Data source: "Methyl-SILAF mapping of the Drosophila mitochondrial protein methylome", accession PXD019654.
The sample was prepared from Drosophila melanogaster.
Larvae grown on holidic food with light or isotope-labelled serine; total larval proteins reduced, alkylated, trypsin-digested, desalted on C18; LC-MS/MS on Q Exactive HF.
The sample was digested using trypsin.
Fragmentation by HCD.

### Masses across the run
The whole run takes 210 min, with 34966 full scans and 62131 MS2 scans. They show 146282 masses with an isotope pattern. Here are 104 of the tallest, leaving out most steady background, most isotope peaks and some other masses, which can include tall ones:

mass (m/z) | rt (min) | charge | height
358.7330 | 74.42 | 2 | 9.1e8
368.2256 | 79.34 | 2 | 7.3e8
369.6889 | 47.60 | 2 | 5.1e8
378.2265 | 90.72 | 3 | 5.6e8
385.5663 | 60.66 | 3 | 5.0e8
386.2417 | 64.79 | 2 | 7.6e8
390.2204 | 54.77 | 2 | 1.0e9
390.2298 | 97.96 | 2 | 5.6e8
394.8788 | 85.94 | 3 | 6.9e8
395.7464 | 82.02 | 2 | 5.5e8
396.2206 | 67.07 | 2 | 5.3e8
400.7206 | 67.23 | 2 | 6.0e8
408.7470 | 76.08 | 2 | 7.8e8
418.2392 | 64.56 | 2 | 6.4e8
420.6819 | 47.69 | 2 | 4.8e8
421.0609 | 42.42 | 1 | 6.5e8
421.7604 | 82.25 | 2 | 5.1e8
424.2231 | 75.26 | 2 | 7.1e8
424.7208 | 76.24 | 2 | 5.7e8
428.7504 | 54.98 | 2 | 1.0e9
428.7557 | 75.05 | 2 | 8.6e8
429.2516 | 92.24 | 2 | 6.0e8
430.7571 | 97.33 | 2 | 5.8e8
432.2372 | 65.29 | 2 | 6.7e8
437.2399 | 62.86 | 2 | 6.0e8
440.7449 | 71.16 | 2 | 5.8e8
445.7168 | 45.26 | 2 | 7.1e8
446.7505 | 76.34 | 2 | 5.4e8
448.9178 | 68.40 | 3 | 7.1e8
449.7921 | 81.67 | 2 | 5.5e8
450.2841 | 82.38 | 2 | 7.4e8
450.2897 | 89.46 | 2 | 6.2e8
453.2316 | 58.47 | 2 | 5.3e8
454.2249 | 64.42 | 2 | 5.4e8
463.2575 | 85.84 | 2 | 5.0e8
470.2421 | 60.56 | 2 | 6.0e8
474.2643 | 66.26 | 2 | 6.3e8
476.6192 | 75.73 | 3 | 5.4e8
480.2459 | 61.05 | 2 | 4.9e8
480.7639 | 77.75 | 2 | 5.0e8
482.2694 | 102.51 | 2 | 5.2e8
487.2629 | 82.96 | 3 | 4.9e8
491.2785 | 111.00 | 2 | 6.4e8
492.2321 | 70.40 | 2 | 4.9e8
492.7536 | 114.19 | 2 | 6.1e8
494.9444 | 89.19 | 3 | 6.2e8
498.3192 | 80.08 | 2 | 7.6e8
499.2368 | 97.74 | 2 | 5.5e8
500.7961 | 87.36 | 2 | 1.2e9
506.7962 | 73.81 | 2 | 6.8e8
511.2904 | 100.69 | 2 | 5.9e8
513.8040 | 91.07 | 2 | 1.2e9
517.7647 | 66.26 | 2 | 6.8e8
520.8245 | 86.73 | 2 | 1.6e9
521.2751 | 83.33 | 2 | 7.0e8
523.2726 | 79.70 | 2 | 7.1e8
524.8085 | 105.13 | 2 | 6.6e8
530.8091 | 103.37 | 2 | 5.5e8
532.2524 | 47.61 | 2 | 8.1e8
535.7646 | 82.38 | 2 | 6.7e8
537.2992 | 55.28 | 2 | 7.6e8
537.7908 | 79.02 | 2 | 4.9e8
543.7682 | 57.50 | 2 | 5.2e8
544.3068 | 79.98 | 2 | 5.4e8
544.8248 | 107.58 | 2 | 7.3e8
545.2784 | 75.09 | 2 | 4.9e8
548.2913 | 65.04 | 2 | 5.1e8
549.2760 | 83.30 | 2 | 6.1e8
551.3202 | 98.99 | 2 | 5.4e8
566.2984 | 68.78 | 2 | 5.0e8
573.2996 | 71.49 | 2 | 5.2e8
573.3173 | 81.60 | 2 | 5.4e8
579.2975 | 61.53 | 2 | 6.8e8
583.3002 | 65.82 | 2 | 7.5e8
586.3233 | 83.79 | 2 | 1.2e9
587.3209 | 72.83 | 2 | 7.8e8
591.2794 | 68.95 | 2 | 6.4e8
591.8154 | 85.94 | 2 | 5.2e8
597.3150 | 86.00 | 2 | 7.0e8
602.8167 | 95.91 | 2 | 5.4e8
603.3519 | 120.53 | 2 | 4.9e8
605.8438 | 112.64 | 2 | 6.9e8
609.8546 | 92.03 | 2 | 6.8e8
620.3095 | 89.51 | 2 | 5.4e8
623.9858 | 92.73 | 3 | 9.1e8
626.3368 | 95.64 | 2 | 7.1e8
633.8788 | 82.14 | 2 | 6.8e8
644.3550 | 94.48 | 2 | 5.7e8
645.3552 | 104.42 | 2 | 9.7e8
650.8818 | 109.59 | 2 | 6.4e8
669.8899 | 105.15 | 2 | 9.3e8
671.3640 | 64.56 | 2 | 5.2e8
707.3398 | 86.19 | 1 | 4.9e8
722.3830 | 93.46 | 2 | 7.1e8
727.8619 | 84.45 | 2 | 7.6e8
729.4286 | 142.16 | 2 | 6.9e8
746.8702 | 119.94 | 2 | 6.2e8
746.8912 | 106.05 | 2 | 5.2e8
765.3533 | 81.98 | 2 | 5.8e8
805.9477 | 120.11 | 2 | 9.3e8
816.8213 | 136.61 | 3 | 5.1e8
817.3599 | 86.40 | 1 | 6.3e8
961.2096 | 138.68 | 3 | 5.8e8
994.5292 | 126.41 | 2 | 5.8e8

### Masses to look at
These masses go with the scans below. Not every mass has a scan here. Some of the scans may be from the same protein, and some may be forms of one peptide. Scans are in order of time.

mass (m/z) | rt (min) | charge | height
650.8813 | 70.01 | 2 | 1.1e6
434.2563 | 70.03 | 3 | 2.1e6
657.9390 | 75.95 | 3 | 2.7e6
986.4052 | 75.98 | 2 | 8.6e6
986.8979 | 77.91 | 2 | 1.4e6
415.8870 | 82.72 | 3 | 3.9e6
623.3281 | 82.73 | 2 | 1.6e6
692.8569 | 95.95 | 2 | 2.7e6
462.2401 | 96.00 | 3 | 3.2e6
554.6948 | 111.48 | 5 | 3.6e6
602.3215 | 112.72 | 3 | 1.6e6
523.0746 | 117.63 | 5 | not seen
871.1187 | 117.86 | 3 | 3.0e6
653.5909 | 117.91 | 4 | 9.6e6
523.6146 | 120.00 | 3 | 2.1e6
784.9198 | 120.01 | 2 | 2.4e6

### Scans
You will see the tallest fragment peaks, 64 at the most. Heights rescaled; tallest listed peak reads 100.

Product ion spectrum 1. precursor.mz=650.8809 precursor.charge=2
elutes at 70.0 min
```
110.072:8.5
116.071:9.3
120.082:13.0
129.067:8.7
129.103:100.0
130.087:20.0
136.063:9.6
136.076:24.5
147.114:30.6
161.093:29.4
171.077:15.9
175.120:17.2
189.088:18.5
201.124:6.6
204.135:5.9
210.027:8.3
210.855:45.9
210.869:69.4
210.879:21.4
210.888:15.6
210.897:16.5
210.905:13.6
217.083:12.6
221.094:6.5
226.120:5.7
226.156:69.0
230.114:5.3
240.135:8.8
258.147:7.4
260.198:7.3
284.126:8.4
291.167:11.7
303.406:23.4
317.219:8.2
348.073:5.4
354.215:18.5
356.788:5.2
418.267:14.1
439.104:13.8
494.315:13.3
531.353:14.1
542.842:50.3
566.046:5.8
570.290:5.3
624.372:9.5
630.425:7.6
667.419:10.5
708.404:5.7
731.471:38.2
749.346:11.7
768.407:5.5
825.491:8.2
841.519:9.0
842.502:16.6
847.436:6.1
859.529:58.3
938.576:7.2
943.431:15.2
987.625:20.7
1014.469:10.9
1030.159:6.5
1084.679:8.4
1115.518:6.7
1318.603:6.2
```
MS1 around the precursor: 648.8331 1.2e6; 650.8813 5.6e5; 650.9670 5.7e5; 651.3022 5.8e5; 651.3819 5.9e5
Peak annotations: [(129.103, "y(1)-H2O"), (130.087, "y(1)-NH3"), (147.114, "y(1)"), (189.088, "a(2)"), (217.083, "b(2)"), (260.198, "y(2)"), (317.219, "y(3)"), (354.215, "int. PKQ"), (418.267, "y(4)"), (494.315, "y(9)++"), (531.353, "y(5)"), (542.842, "y(10)++"), (570.290, "b(5)"), (630.425, "y(6)"), (667.419, "int. PKQTVI"), (731.471, "y(7)"), (841.519, "y(8)-H2O"), (842.502, "y(8)-NH3"), (859.529, "y(8)"), (987.625, "y(9)"), (1084.679, "y(10)")]
Peptide candidates: {"TDPKQTVITGIK": "99%"}
Protein: Uricase (Uro, P16163)

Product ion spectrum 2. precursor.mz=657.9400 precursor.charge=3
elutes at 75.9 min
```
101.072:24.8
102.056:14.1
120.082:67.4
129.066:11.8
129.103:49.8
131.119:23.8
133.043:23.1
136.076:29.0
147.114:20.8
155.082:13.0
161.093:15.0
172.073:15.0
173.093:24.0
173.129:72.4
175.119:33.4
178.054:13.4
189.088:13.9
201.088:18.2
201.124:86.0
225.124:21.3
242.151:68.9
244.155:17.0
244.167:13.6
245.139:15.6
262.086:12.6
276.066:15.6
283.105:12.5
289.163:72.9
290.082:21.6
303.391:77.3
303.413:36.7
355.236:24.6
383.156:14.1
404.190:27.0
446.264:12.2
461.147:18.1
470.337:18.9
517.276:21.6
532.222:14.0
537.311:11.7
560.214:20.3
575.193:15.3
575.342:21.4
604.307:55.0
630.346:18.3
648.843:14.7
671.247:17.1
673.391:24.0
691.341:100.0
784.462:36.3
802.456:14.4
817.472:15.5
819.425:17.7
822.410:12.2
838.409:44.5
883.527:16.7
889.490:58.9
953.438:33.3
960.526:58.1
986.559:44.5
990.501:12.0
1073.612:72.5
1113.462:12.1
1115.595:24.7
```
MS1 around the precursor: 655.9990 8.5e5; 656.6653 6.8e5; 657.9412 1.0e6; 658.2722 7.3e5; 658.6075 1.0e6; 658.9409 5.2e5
Peak annotations: [(101.072, "imm Q"), (102.056, "imm E"), (120.082, "imm F"), (133.043, "a(1)"), (175.119, "y(1)"), (262.086, "a(2)"), (289.163, "y(2)"), (290.082, "b(2)"), (404.190, "y(3)"), (461.147, "b(4)"), (517.276, "y(4)"), (532.222, "a(5)"), (560.214, "b(5)"), (604.307, "y(5)"), (671.247, "b(6)-NH3"), (691.341, "y(6)"), (838.409, "y(7)"), (953.438, "y(8)"), (1113.462, "y(9)")]
Peptide candidates: {"C(cam)ENGVQGNC(cam)DFSSIDNR": "99%"}
Protein: Uricase (Uro, P16163)

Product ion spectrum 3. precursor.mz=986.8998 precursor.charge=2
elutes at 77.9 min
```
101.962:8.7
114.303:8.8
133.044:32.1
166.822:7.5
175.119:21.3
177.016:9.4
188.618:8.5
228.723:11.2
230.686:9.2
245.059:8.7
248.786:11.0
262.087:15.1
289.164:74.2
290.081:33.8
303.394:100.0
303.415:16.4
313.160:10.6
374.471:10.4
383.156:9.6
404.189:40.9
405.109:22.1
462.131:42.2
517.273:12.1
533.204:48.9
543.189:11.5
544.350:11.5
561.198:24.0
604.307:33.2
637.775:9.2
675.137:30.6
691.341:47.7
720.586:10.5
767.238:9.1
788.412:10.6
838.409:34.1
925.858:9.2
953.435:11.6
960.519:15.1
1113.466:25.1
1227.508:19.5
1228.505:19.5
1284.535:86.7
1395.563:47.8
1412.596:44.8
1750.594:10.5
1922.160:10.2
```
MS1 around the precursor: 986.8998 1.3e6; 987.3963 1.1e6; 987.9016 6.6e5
Relative to scan 2, this peptide measures about 0.99 Da heavier. The peaks in common include scan 2's y(2), y(3), y(4), y(5), y(6), y(7), y(8) and y(9). Moved by the same mass: that scan's b(4) to 462.131, b(5) to 561.198.
Peak annotations: [(133.044, "a(1)"), (175.119, "y(1)"), (262.087, "a(2)"), (289.164, "y(2)"), (290.081, "b(2)"), (404.189, "y(3)"), (405.109, "b(3)"), (462.131, "b(4)"), (517.273, "y(4)"), (533.204, "a(5)"), (543.189, "b(5)-H2O"), (561.198, "b(5)"), (604.307, "y(5)"), (691.341, "y(6)"), (838.409, "y(7)"), (953.435, "y(8)"), (1113.466, "y(9)"), (1227.508, "y(10)"), (1228.505, "y(10) iso1"), (1284.535, "y(11)"), (1395.563, "y(12)-NH3"), (1412.596, "y(12)")]
Peptide candidates: {"C(cam)EN(deam)GVQGNC(cam)DFSSIDNR": "99%"}
Protein: Uricase (Uro, P16163)

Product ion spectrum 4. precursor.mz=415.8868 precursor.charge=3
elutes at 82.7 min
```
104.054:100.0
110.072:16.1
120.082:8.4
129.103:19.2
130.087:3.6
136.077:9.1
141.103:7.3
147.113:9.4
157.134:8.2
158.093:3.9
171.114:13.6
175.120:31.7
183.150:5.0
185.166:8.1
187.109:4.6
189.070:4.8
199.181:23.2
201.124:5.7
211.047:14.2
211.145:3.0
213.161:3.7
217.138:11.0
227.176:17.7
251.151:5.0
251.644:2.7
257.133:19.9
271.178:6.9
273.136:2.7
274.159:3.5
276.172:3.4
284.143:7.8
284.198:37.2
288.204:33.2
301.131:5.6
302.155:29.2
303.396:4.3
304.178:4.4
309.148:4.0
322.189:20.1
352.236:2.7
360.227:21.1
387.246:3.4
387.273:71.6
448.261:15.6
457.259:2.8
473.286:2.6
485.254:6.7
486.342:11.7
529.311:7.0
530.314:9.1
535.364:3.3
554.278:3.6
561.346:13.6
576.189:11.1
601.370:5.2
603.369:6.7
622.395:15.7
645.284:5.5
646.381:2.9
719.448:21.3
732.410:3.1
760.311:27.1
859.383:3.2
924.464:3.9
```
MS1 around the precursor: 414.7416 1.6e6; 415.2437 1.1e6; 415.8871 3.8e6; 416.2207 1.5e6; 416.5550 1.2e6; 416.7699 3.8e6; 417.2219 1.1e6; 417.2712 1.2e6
Peak annotations: [(110.072, "imm H"), (136.077, "imm Y"), (157.134, "a(2)"), (158.093, "y(1)-NH3"), (175.120, "y(1)"), (271.178, "y(2)-NH3"), (288.204, "y(2)"), (304.178, "b(3)-H2O"), (322.189, "b(3)"), (387.273, "y(3)"), (457.259, "a(4)"), (485.254, "b(4)"), (486.342, "y(4)"), (576.189, "int. HYC(cam)D"), (601.370, "y(5)"), (645.284, "b(5)"), (760.311, "b(6)"), (859.383, "b(7)"), (924.464, "y(7)")]
Peptide candidates: {"ALHYC(cam)DVVIR": "99%"}
Protein: Uricase (Uro, P16163)

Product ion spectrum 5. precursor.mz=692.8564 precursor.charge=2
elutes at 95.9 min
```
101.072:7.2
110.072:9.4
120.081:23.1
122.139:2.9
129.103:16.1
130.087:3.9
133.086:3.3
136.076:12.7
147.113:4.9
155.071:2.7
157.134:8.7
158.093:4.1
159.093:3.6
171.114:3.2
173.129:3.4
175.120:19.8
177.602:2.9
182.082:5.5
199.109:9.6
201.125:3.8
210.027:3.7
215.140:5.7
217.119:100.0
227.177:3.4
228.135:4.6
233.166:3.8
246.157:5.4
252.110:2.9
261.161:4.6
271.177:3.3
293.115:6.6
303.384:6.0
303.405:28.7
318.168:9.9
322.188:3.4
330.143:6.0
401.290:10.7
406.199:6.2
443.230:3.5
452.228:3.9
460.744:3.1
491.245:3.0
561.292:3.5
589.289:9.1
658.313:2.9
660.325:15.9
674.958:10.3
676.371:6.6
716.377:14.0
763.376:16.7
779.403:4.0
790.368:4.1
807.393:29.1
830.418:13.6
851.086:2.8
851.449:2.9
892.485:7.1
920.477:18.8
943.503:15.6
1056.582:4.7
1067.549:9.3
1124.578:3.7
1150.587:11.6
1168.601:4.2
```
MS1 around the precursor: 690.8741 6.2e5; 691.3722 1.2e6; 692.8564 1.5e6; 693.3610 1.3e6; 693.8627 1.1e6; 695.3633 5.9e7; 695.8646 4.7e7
Peak annotations: [(110.072, "imm H"), (120.081, "imm F"), (173.129, "a(2)"), (199.109, "y(2)-H2O"), (201.125, "b(2)"), (217.119, "y(2)"), (233.166, "int. FI-CO"), (252.110, "int. HN"), (261.161, "int. FI"), (318.168, "y(3)"), (452.228, "b(4)"), (460.744, "b(8)++"), (561.292, "a(5)"), (589.289, "b(5)"), (660.325, "b(6)"), (779.403, "a(7)"), (790.368, "b(7)-NH3"), (807.393, "b(7)"), (892.485, "a(8)"), (920.477, "b(8)"), (1067.549, "b(9)"), (1150.587, "b(10)-H2O"), (1168.601, "b(10)")]
Peptide candidates: {"SLHNHAFIFTPT": "99%"}
Protein: Uricase (Uro, P16163)

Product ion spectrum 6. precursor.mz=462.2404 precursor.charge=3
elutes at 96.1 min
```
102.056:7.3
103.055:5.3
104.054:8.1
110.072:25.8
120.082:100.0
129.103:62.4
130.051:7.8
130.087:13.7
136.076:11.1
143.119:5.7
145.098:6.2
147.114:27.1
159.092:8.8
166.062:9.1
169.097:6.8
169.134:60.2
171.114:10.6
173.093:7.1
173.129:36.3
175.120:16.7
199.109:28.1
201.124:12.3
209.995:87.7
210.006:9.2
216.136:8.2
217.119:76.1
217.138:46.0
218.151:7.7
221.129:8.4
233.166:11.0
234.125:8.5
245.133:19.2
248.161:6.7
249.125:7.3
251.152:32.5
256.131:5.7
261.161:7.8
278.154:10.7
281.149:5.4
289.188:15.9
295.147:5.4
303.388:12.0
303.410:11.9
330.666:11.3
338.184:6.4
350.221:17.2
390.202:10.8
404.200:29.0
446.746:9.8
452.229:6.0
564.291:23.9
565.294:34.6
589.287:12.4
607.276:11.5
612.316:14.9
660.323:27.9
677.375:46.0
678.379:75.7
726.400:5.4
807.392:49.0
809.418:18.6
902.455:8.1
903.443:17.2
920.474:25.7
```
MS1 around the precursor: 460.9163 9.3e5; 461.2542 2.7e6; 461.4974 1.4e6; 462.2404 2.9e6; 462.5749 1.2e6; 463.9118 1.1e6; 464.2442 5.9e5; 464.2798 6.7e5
The same neutral mass as scan 5, in a different charge state and at about the same time. Shared peaks include that scan's b(2), b(4), b(5), b(6), b(7), b(8) and y(2).
Peak annotations: [(102.056, "y(1)-H2O"), (110.072, "imm H"), (120.082, "imm F"), (173.129, "a(2)"), (199.109, "y(2)-H2O"), (201.124, "b(2)"), (217.119, "y(2)"), (295.147, "b(5)++"), (330.666, "b(6)++"), (338.184, "b(3)"), (404.200, "b(7)++"), (452.229, "b(4)"), (589.287, "b(5)"), (660.323, "b(6)"), (807.392, "b(7)"), (903.443, "b(8)-NH3"), (920.474, "b(8)")]
Peptide candidates: {"SLHNHAFIFTPT": "99%"}
Protein: Uricase (Uro, P16163)

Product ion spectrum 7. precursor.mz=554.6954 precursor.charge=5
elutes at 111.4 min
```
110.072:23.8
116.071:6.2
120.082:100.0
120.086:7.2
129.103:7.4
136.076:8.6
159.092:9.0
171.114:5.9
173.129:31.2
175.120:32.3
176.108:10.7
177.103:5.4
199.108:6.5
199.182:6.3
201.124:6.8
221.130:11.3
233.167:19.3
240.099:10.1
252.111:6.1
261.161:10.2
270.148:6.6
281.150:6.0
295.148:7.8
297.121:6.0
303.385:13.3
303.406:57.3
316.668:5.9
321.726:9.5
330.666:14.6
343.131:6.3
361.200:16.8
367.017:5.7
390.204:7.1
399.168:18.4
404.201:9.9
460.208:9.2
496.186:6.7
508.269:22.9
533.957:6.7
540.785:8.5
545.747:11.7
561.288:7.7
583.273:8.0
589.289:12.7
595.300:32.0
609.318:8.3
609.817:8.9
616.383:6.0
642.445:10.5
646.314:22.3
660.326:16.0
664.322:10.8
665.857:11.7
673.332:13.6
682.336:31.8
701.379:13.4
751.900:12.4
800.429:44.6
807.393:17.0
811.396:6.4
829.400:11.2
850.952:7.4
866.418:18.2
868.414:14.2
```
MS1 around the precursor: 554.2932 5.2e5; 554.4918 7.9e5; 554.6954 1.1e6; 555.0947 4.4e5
Peak annotations: [(110.072, "imm H"), (120.082, "imm F"), (136.076, "imm Y"), (171.114, "int. TP-CO"), (173.129, "a(2)"), (175.120, "y(1)"), (199.108, "int. TP"), (201.124, "b(2)"), (233.167, "int. FI-CO"), (252.111, "int. HN"), (261.161, "int. FI"), (270.148, "int. PTA"), (295.148, "b(5)++"), (321.726, "y(5)++"), (330.666, "b(6)++"), (390.204, "b(10)+++"), (404.201, "b(7)++"), (460.208, "int. HNHA"), (533.957, "y(13)+++"), (540.785, "y(8)++"), (561.288, "a(5)"), (589.289, "b(5)"), (609.318, "y(9)++"), (609.817, "y(9)++ iso1"), (642.445, "y(5)"), (660.326, "b(6)"), (665.857, "y(10)++"), (701.379, "y(11)++"), (751.900, "y(12)++"), (800.429, "y(13)++"), (807.393, "b(7)"), (850.952, "y(14)++")]
Peptide candidates: {"SLHNHAFIFTPTALHYC(cam)DVVIRR at M+2": "99%"}
Protein: Uricase (Uro, P16163)

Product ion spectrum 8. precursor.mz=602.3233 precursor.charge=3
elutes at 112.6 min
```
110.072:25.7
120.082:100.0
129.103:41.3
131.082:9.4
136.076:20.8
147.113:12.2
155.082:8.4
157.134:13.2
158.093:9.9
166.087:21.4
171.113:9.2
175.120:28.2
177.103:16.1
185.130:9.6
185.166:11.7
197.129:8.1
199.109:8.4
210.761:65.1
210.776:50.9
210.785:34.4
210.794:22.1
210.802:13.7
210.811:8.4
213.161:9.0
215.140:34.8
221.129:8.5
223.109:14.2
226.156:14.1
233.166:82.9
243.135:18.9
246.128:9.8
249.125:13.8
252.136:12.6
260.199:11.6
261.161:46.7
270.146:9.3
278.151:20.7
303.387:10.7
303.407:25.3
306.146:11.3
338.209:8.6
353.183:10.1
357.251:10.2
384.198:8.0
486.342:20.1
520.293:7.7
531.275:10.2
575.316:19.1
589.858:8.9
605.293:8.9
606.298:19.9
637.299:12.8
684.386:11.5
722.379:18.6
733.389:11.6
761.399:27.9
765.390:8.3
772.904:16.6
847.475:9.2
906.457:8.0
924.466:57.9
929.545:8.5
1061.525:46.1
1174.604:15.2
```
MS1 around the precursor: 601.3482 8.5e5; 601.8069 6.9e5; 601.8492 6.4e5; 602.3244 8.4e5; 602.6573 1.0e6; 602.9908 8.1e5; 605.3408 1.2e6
Compared with scan 4, the neutral mass is about 559.31 Da heavier. The peaks in common include that scan's y(1), y(4) and y(7).
Peak annotations: [(110.072, "imm H"), (120.082, "imm F"), (136.076, "imm Y"), (157.134, "int. AL-CO"), (158.093, "y(1)-NH3"), (171.113, "int. TP-CO"), (175.120, "y(1)"), (185.130, "int. AL"), (185.166, "int. VI-CO"), (199.109, "int. TP"), (213.161, "int. VI"), (221.129, "int. FT-CO"), (233.166, "a(2)"), (249.125, "int. FT"), (252.136, "int. PTA-H2O"), (261.161, "b(2)"), (270.146, "int. PTA"), (486.342, "y(4)"), (520.293, "int. PTALH"), (722.379, "y(12)++"), (761.399, "y(6)"), (772.904, "y(13)++"), (906.457, "y(7)-H2O"), (924.466, "y(7)"), (1061.525, "y(8)"), (1174.604, "y(9)")]
Peptide candidates: {"IFTPTALHYC(cam)DVVIR": "99%"}
Protein: Uricase (Uro, P16163)

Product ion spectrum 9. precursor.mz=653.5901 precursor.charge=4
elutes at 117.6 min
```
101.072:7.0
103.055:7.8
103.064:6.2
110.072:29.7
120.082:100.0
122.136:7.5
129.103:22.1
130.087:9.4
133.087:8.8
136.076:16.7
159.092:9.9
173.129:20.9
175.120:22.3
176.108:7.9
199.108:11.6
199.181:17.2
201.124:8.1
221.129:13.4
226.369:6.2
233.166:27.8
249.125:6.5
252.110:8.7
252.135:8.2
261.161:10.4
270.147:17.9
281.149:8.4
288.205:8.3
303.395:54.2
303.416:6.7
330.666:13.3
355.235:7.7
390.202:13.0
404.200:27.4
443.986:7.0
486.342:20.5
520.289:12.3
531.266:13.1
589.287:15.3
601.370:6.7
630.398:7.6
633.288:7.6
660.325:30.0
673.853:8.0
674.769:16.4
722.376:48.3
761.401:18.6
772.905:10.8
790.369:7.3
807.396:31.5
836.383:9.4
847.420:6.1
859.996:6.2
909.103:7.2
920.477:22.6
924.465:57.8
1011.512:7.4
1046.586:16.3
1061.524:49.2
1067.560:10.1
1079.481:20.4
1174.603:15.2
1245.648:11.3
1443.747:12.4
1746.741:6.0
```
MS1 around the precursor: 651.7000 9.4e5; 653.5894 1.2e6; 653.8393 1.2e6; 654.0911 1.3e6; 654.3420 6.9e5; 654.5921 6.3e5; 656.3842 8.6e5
Relative to scan 8, this peptide measures about 806.38 Da heavier. The peaks in common include that scan's y(1), y(4), y(6), y(7), y(8), y(9), y(12)++ and y(13)++.
Peak annotations: [(110.072, "imm H"), (120.082, "imm F"), (136.076, "imm Y"), (173.129, "a(2)"), (175.120, "y(1)"), (199.108, "int. TP"), (201.124, "b(2)"), (221.129, "int. FT-CO"), (233.166, "int. FI-CO"), (249.125, "int. FT"), (252.110, "int. HN"), (252.135, "int. PTA-H2O"), (261.161, "int. FI"), (270.147, "int. PTA"), (288.205, "y(2)"), (330.666, "b(6)++"), (390.202, "b(10)+++"), (404.200, "b(7)++"), (486.342, "y(4)"), (520.289, "int. PTALH"), (531.266, "y(8)++"), (589.287, "b(5)"), (601.370, "y(5)"), (660.325, "b(6)"), (673.853, "y(11)++"), (722.376, "y(12)++"), (761.401, "y(6)"), (772.905, "y(13)++"), (790.369, "b(7)-NH3"), (807.396, "b(7)"), (920.477, "b(8)"), (924.465, "y(7)"), (1061.524, "y(8)"), (1174.603, "y(9)"), (1245.648, "y(10)"), (1443.747, "y(12)")]
Peptide candidates: {"SLHNHAFIFTPTALHYC(cam)DVVIR": "99%"}
Protein: Uricase (Uro, P16163)

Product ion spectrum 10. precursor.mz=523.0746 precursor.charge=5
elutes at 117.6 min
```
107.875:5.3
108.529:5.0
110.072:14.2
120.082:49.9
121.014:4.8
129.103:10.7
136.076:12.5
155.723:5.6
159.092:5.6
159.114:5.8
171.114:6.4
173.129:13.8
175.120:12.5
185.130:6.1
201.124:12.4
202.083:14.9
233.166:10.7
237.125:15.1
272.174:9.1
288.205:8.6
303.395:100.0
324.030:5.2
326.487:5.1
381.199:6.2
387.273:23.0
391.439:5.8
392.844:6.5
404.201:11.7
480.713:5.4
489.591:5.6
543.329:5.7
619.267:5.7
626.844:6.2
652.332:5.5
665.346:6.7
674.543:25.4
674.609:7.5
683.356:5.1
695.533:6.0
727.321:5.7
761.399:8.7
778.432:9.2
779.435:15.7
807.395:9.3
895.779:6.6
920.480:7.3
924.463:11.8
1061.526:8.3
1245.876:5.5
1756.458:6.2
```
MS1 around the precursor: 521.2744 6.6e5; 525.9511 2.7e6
Same neutral mass as scan 9, in a different charge state and at about the same time. Recurring here: that scan's b(7), b(7)++, b(8), y(1), y(2), y(6), y(7) and y(8).
Peak annotations: [(110.072, "imm H"), (120.082, "imm F"), (136.076, "imm Y"), (173.129, "a(2)"), (175.120, "y(1)"), (201.124, "b(2)"), (288.205, "y(2)"), (381.199, "y(6)++"), (387.273, "y(3)"), (404.201, "b(7)++"), (665.346, "y(11)-NH3++"), (683.356, "int. PTALHY"), (761.399, "y(6)"), (807.395, "b(7)"), (920.480, "b(8)"), (924.463, "y(7)"), (1061.526, "y(8)")]
Peptide candidates: {"SLHNHAFIFTPTALHYC(cam)DVVIR": "90%"}
Protein: Uricase (Uro, P16163)

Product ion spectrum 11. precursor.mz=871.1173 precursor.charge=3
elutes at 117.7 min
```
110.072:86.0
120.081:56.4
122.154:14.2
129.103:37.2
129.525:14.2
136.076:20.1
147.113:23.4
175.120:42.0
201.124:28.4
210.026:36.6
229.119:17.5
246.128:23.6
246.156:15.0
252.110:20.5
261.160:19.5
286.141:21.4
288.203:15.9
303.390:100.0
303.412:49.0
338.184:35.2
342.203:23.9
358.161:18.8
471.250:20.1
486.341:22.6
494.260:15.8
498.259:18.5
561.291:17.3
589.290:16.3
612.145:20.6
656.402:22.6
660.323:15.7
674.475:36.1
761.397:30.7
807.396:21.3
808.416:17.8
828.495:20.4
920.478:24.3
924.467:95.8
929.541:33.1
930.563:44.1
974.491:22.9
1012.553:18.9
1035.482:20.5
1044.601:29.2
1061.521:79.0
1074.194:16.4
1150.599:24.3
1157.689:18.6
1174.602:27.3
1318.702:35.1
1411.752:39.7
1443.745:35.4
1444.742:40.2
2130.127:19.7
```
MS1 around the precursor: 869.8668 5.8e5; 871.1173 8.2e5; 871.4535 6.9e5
Same neutral mass as scan 9, at another charge and at about the same time. Recurring here: that scan's y(1), y(2), y(4), y(6), y(7), y(8), y(9) and y(12).
Peak annotations: [(110.072, "imm H"), (120.081, "imm F"), (136.076, "imm Y"), (175.120, "y(1)"), (201.124, "b(2)"), (252.110, "int. HN"), (261.160, "int. FI"), (286.141, "b(5)-H2O++"), (288.203, "y(2)"), (338.184, "b(3)"), (486.341, "y(4)"), (561.291, "a(5)"), (589.290, "b(5)"), (660.323, "b(6)"), (761.397, "y(6)"), (807.396, "b(7)"), (920.478, "b(8)"), (924.467, "y(7)"), (1061.521, "y(8)"), (1174.602, "y(9)"), (1443.745, "y(12)"), (1444.742, "y(12) iso1")]
Peptide candidates: {"SLHNHAFIFTPTALHYC(cam)DVVIR": "99%"}
Protein: Uricase (Uro, P16163)

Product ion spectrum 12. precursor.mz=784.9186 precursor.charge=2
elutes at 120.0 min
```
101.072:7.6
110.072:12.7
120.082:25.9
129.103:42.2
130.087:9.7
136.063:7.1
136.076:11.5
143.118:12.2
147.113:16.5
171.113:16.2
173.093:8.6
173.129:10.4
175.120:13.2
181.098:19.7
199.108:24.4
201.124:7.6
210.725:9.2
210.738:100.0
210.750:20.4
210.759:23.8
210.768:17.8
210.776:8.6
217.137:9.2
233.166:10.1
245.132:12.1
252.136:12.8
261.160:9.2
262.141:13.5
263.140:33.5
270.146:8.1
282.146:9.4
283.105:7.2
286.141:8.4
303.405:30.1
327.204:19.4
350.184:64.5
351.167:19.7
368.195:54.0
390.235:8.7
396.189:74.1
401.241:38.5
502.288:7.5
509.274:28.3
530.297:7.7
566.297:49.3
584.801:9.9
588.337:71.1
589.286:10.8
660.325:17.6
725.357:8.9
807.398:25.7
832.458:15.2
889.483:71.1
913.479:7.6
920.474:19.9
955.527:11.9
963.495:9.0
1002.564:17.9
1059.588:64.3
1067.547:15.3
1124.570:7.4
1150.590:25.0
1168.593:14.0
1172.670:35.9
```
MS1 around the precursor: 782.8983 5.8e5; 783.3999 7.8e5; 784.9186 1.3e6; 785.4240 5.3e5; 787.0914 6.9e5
Against scan 6, the neutral mass is about 184.12 Da heavier. Recurring here: that scan's b(2), b(5), b(6), b(7) and b(8). Shifted by that mass: that scan's y(2) to 401.241 (y(4) here).
Peak annotations: [(110.072, "imm H"), (120.082, "imm F"), (173.129, "a(2)"), (201.124, "b(2)"), (401.241, "y(4)"), (502.288, "y(5)"), (584.801, "b(10)++"), (589.286, "b(5)"), (660.325, "b(6)"), (807.398, "b(7)"), (920.474, "b(8)"), (1067.547, "b(9)"), (1150.590, "b(10)-H2O"), (1168.593, "b(10)")]
Peptide candidates: {"SLHNHAFIFTPTAL": "99%"}
Protein: Uricase (Uro, P16163)

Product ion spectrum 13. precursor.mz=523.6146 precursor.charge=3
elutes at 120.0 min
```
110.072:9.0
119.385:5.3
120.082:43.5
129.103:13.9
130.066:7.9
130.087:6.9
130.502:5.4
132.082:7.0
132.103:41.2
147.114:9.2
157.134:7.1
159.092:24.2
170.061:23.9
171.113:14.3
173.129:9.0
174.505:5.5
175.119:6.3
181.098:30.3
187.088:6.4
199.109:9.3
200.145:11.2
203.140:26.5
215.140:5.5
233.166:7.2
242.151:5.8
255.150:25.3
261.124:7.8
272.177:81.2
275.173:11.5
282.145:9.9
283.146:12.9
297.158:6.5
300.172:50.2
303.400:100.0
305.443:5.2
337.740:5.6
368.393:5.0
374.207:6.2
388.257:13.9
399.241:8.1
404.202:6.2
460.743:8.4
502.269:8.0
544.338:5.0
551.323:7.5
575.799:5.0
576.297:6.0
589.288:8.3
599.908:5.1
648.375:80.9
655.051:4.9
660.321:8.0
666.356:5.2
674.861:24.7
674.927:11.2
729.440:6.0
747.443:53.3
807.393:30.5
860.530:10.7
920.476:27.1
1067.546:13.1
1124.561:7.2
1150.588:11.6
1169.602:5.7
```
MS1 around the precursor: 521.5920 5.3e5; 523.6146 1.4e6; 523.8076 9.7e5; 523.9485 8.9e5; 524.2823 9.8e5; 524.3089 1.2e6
The same neutral mass as scan 12, at another charge and at about the same time. Recurring here: that scan's b(5), b(6), b(7), b(8) and b(9).
Peak annotations: [(110.072, "imm H"), (120.082, "imm F"), (132.103, "y(1)"), (173.129, "a(2)"), (203.140, "y(2)"), (404.202, "b(7)++"), (460.743, "b(8)++"), (575.799, "b(10)-H2O++"), (576.297, "b(10)-H2O++ iso1"), (589.288, "b(5)"), (660.321, "b(6)"), (807.393, "b(7)"), (920.476, "b(8)"), (1067.546, "b(9)"), (1150.588, "b(10)-H2O")]
Peptide candidates: {"SLHNHAFIFTPTAL": "99%"}
Protein: Uricase (Uro, P16163)

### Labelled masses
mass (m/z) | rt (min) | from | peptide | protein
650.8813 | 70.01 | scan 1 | TDPKQTVITGIK | Uro
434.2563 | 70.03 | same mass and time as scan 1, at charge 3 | TDPKQTVITGIK | Uro
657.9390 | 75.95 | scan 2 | C(cam)ENGVQGNC(cam)DFSSIDNR | Uro
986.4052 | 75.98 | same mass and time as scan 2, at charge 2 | C(cam)ENGVQGNC(cam)DFSSIDNR | Uro
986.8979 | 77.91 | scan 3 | C(cam)EN(deam)GVQGNC(cam)DFSSIDNR | Uro
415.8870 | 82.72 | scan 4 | ALHYC(cam)DVVIR | Uro
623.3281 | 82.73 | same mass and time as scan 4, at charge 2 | ALHYC(cam)DVVIR | Uro
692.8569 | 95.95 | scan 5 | SLHNHAFIFTPT | Uro
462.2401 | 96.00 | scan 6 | SLHNHAFIFTPT | Uro
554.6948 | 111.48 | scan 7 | SLHNHAFIFTPTALHYC(cam)DVVIRR at M+2 | Uro
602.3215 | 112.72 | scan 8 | IFTPTALHYC(cam)DVVIR | Uro
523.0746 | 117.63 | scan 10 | SLHNHAFIFTPTALHYC(cam)DVVIR | Uro
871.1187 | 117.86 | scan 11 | SLHNHAFIFTPTALHYC(cam)DVVIR | Uro
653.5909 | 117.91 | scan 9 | SLHNHAFIFTPTALHYC(cam)DVVIR | Uro
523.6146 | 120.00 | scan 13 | SLHNHAFIFTPTAL | Uro
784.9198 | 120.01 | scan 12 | SLHNHAFIFTPTAL | Uro

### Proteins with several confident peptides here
- Scans 1, 2, 3, 4, 5, 6, 7, 8, 9, 10, 11, 12 and 13: 8 peptides of Uricase (Uro, P16163). These scans cover residues 151-202 of its 352 residues.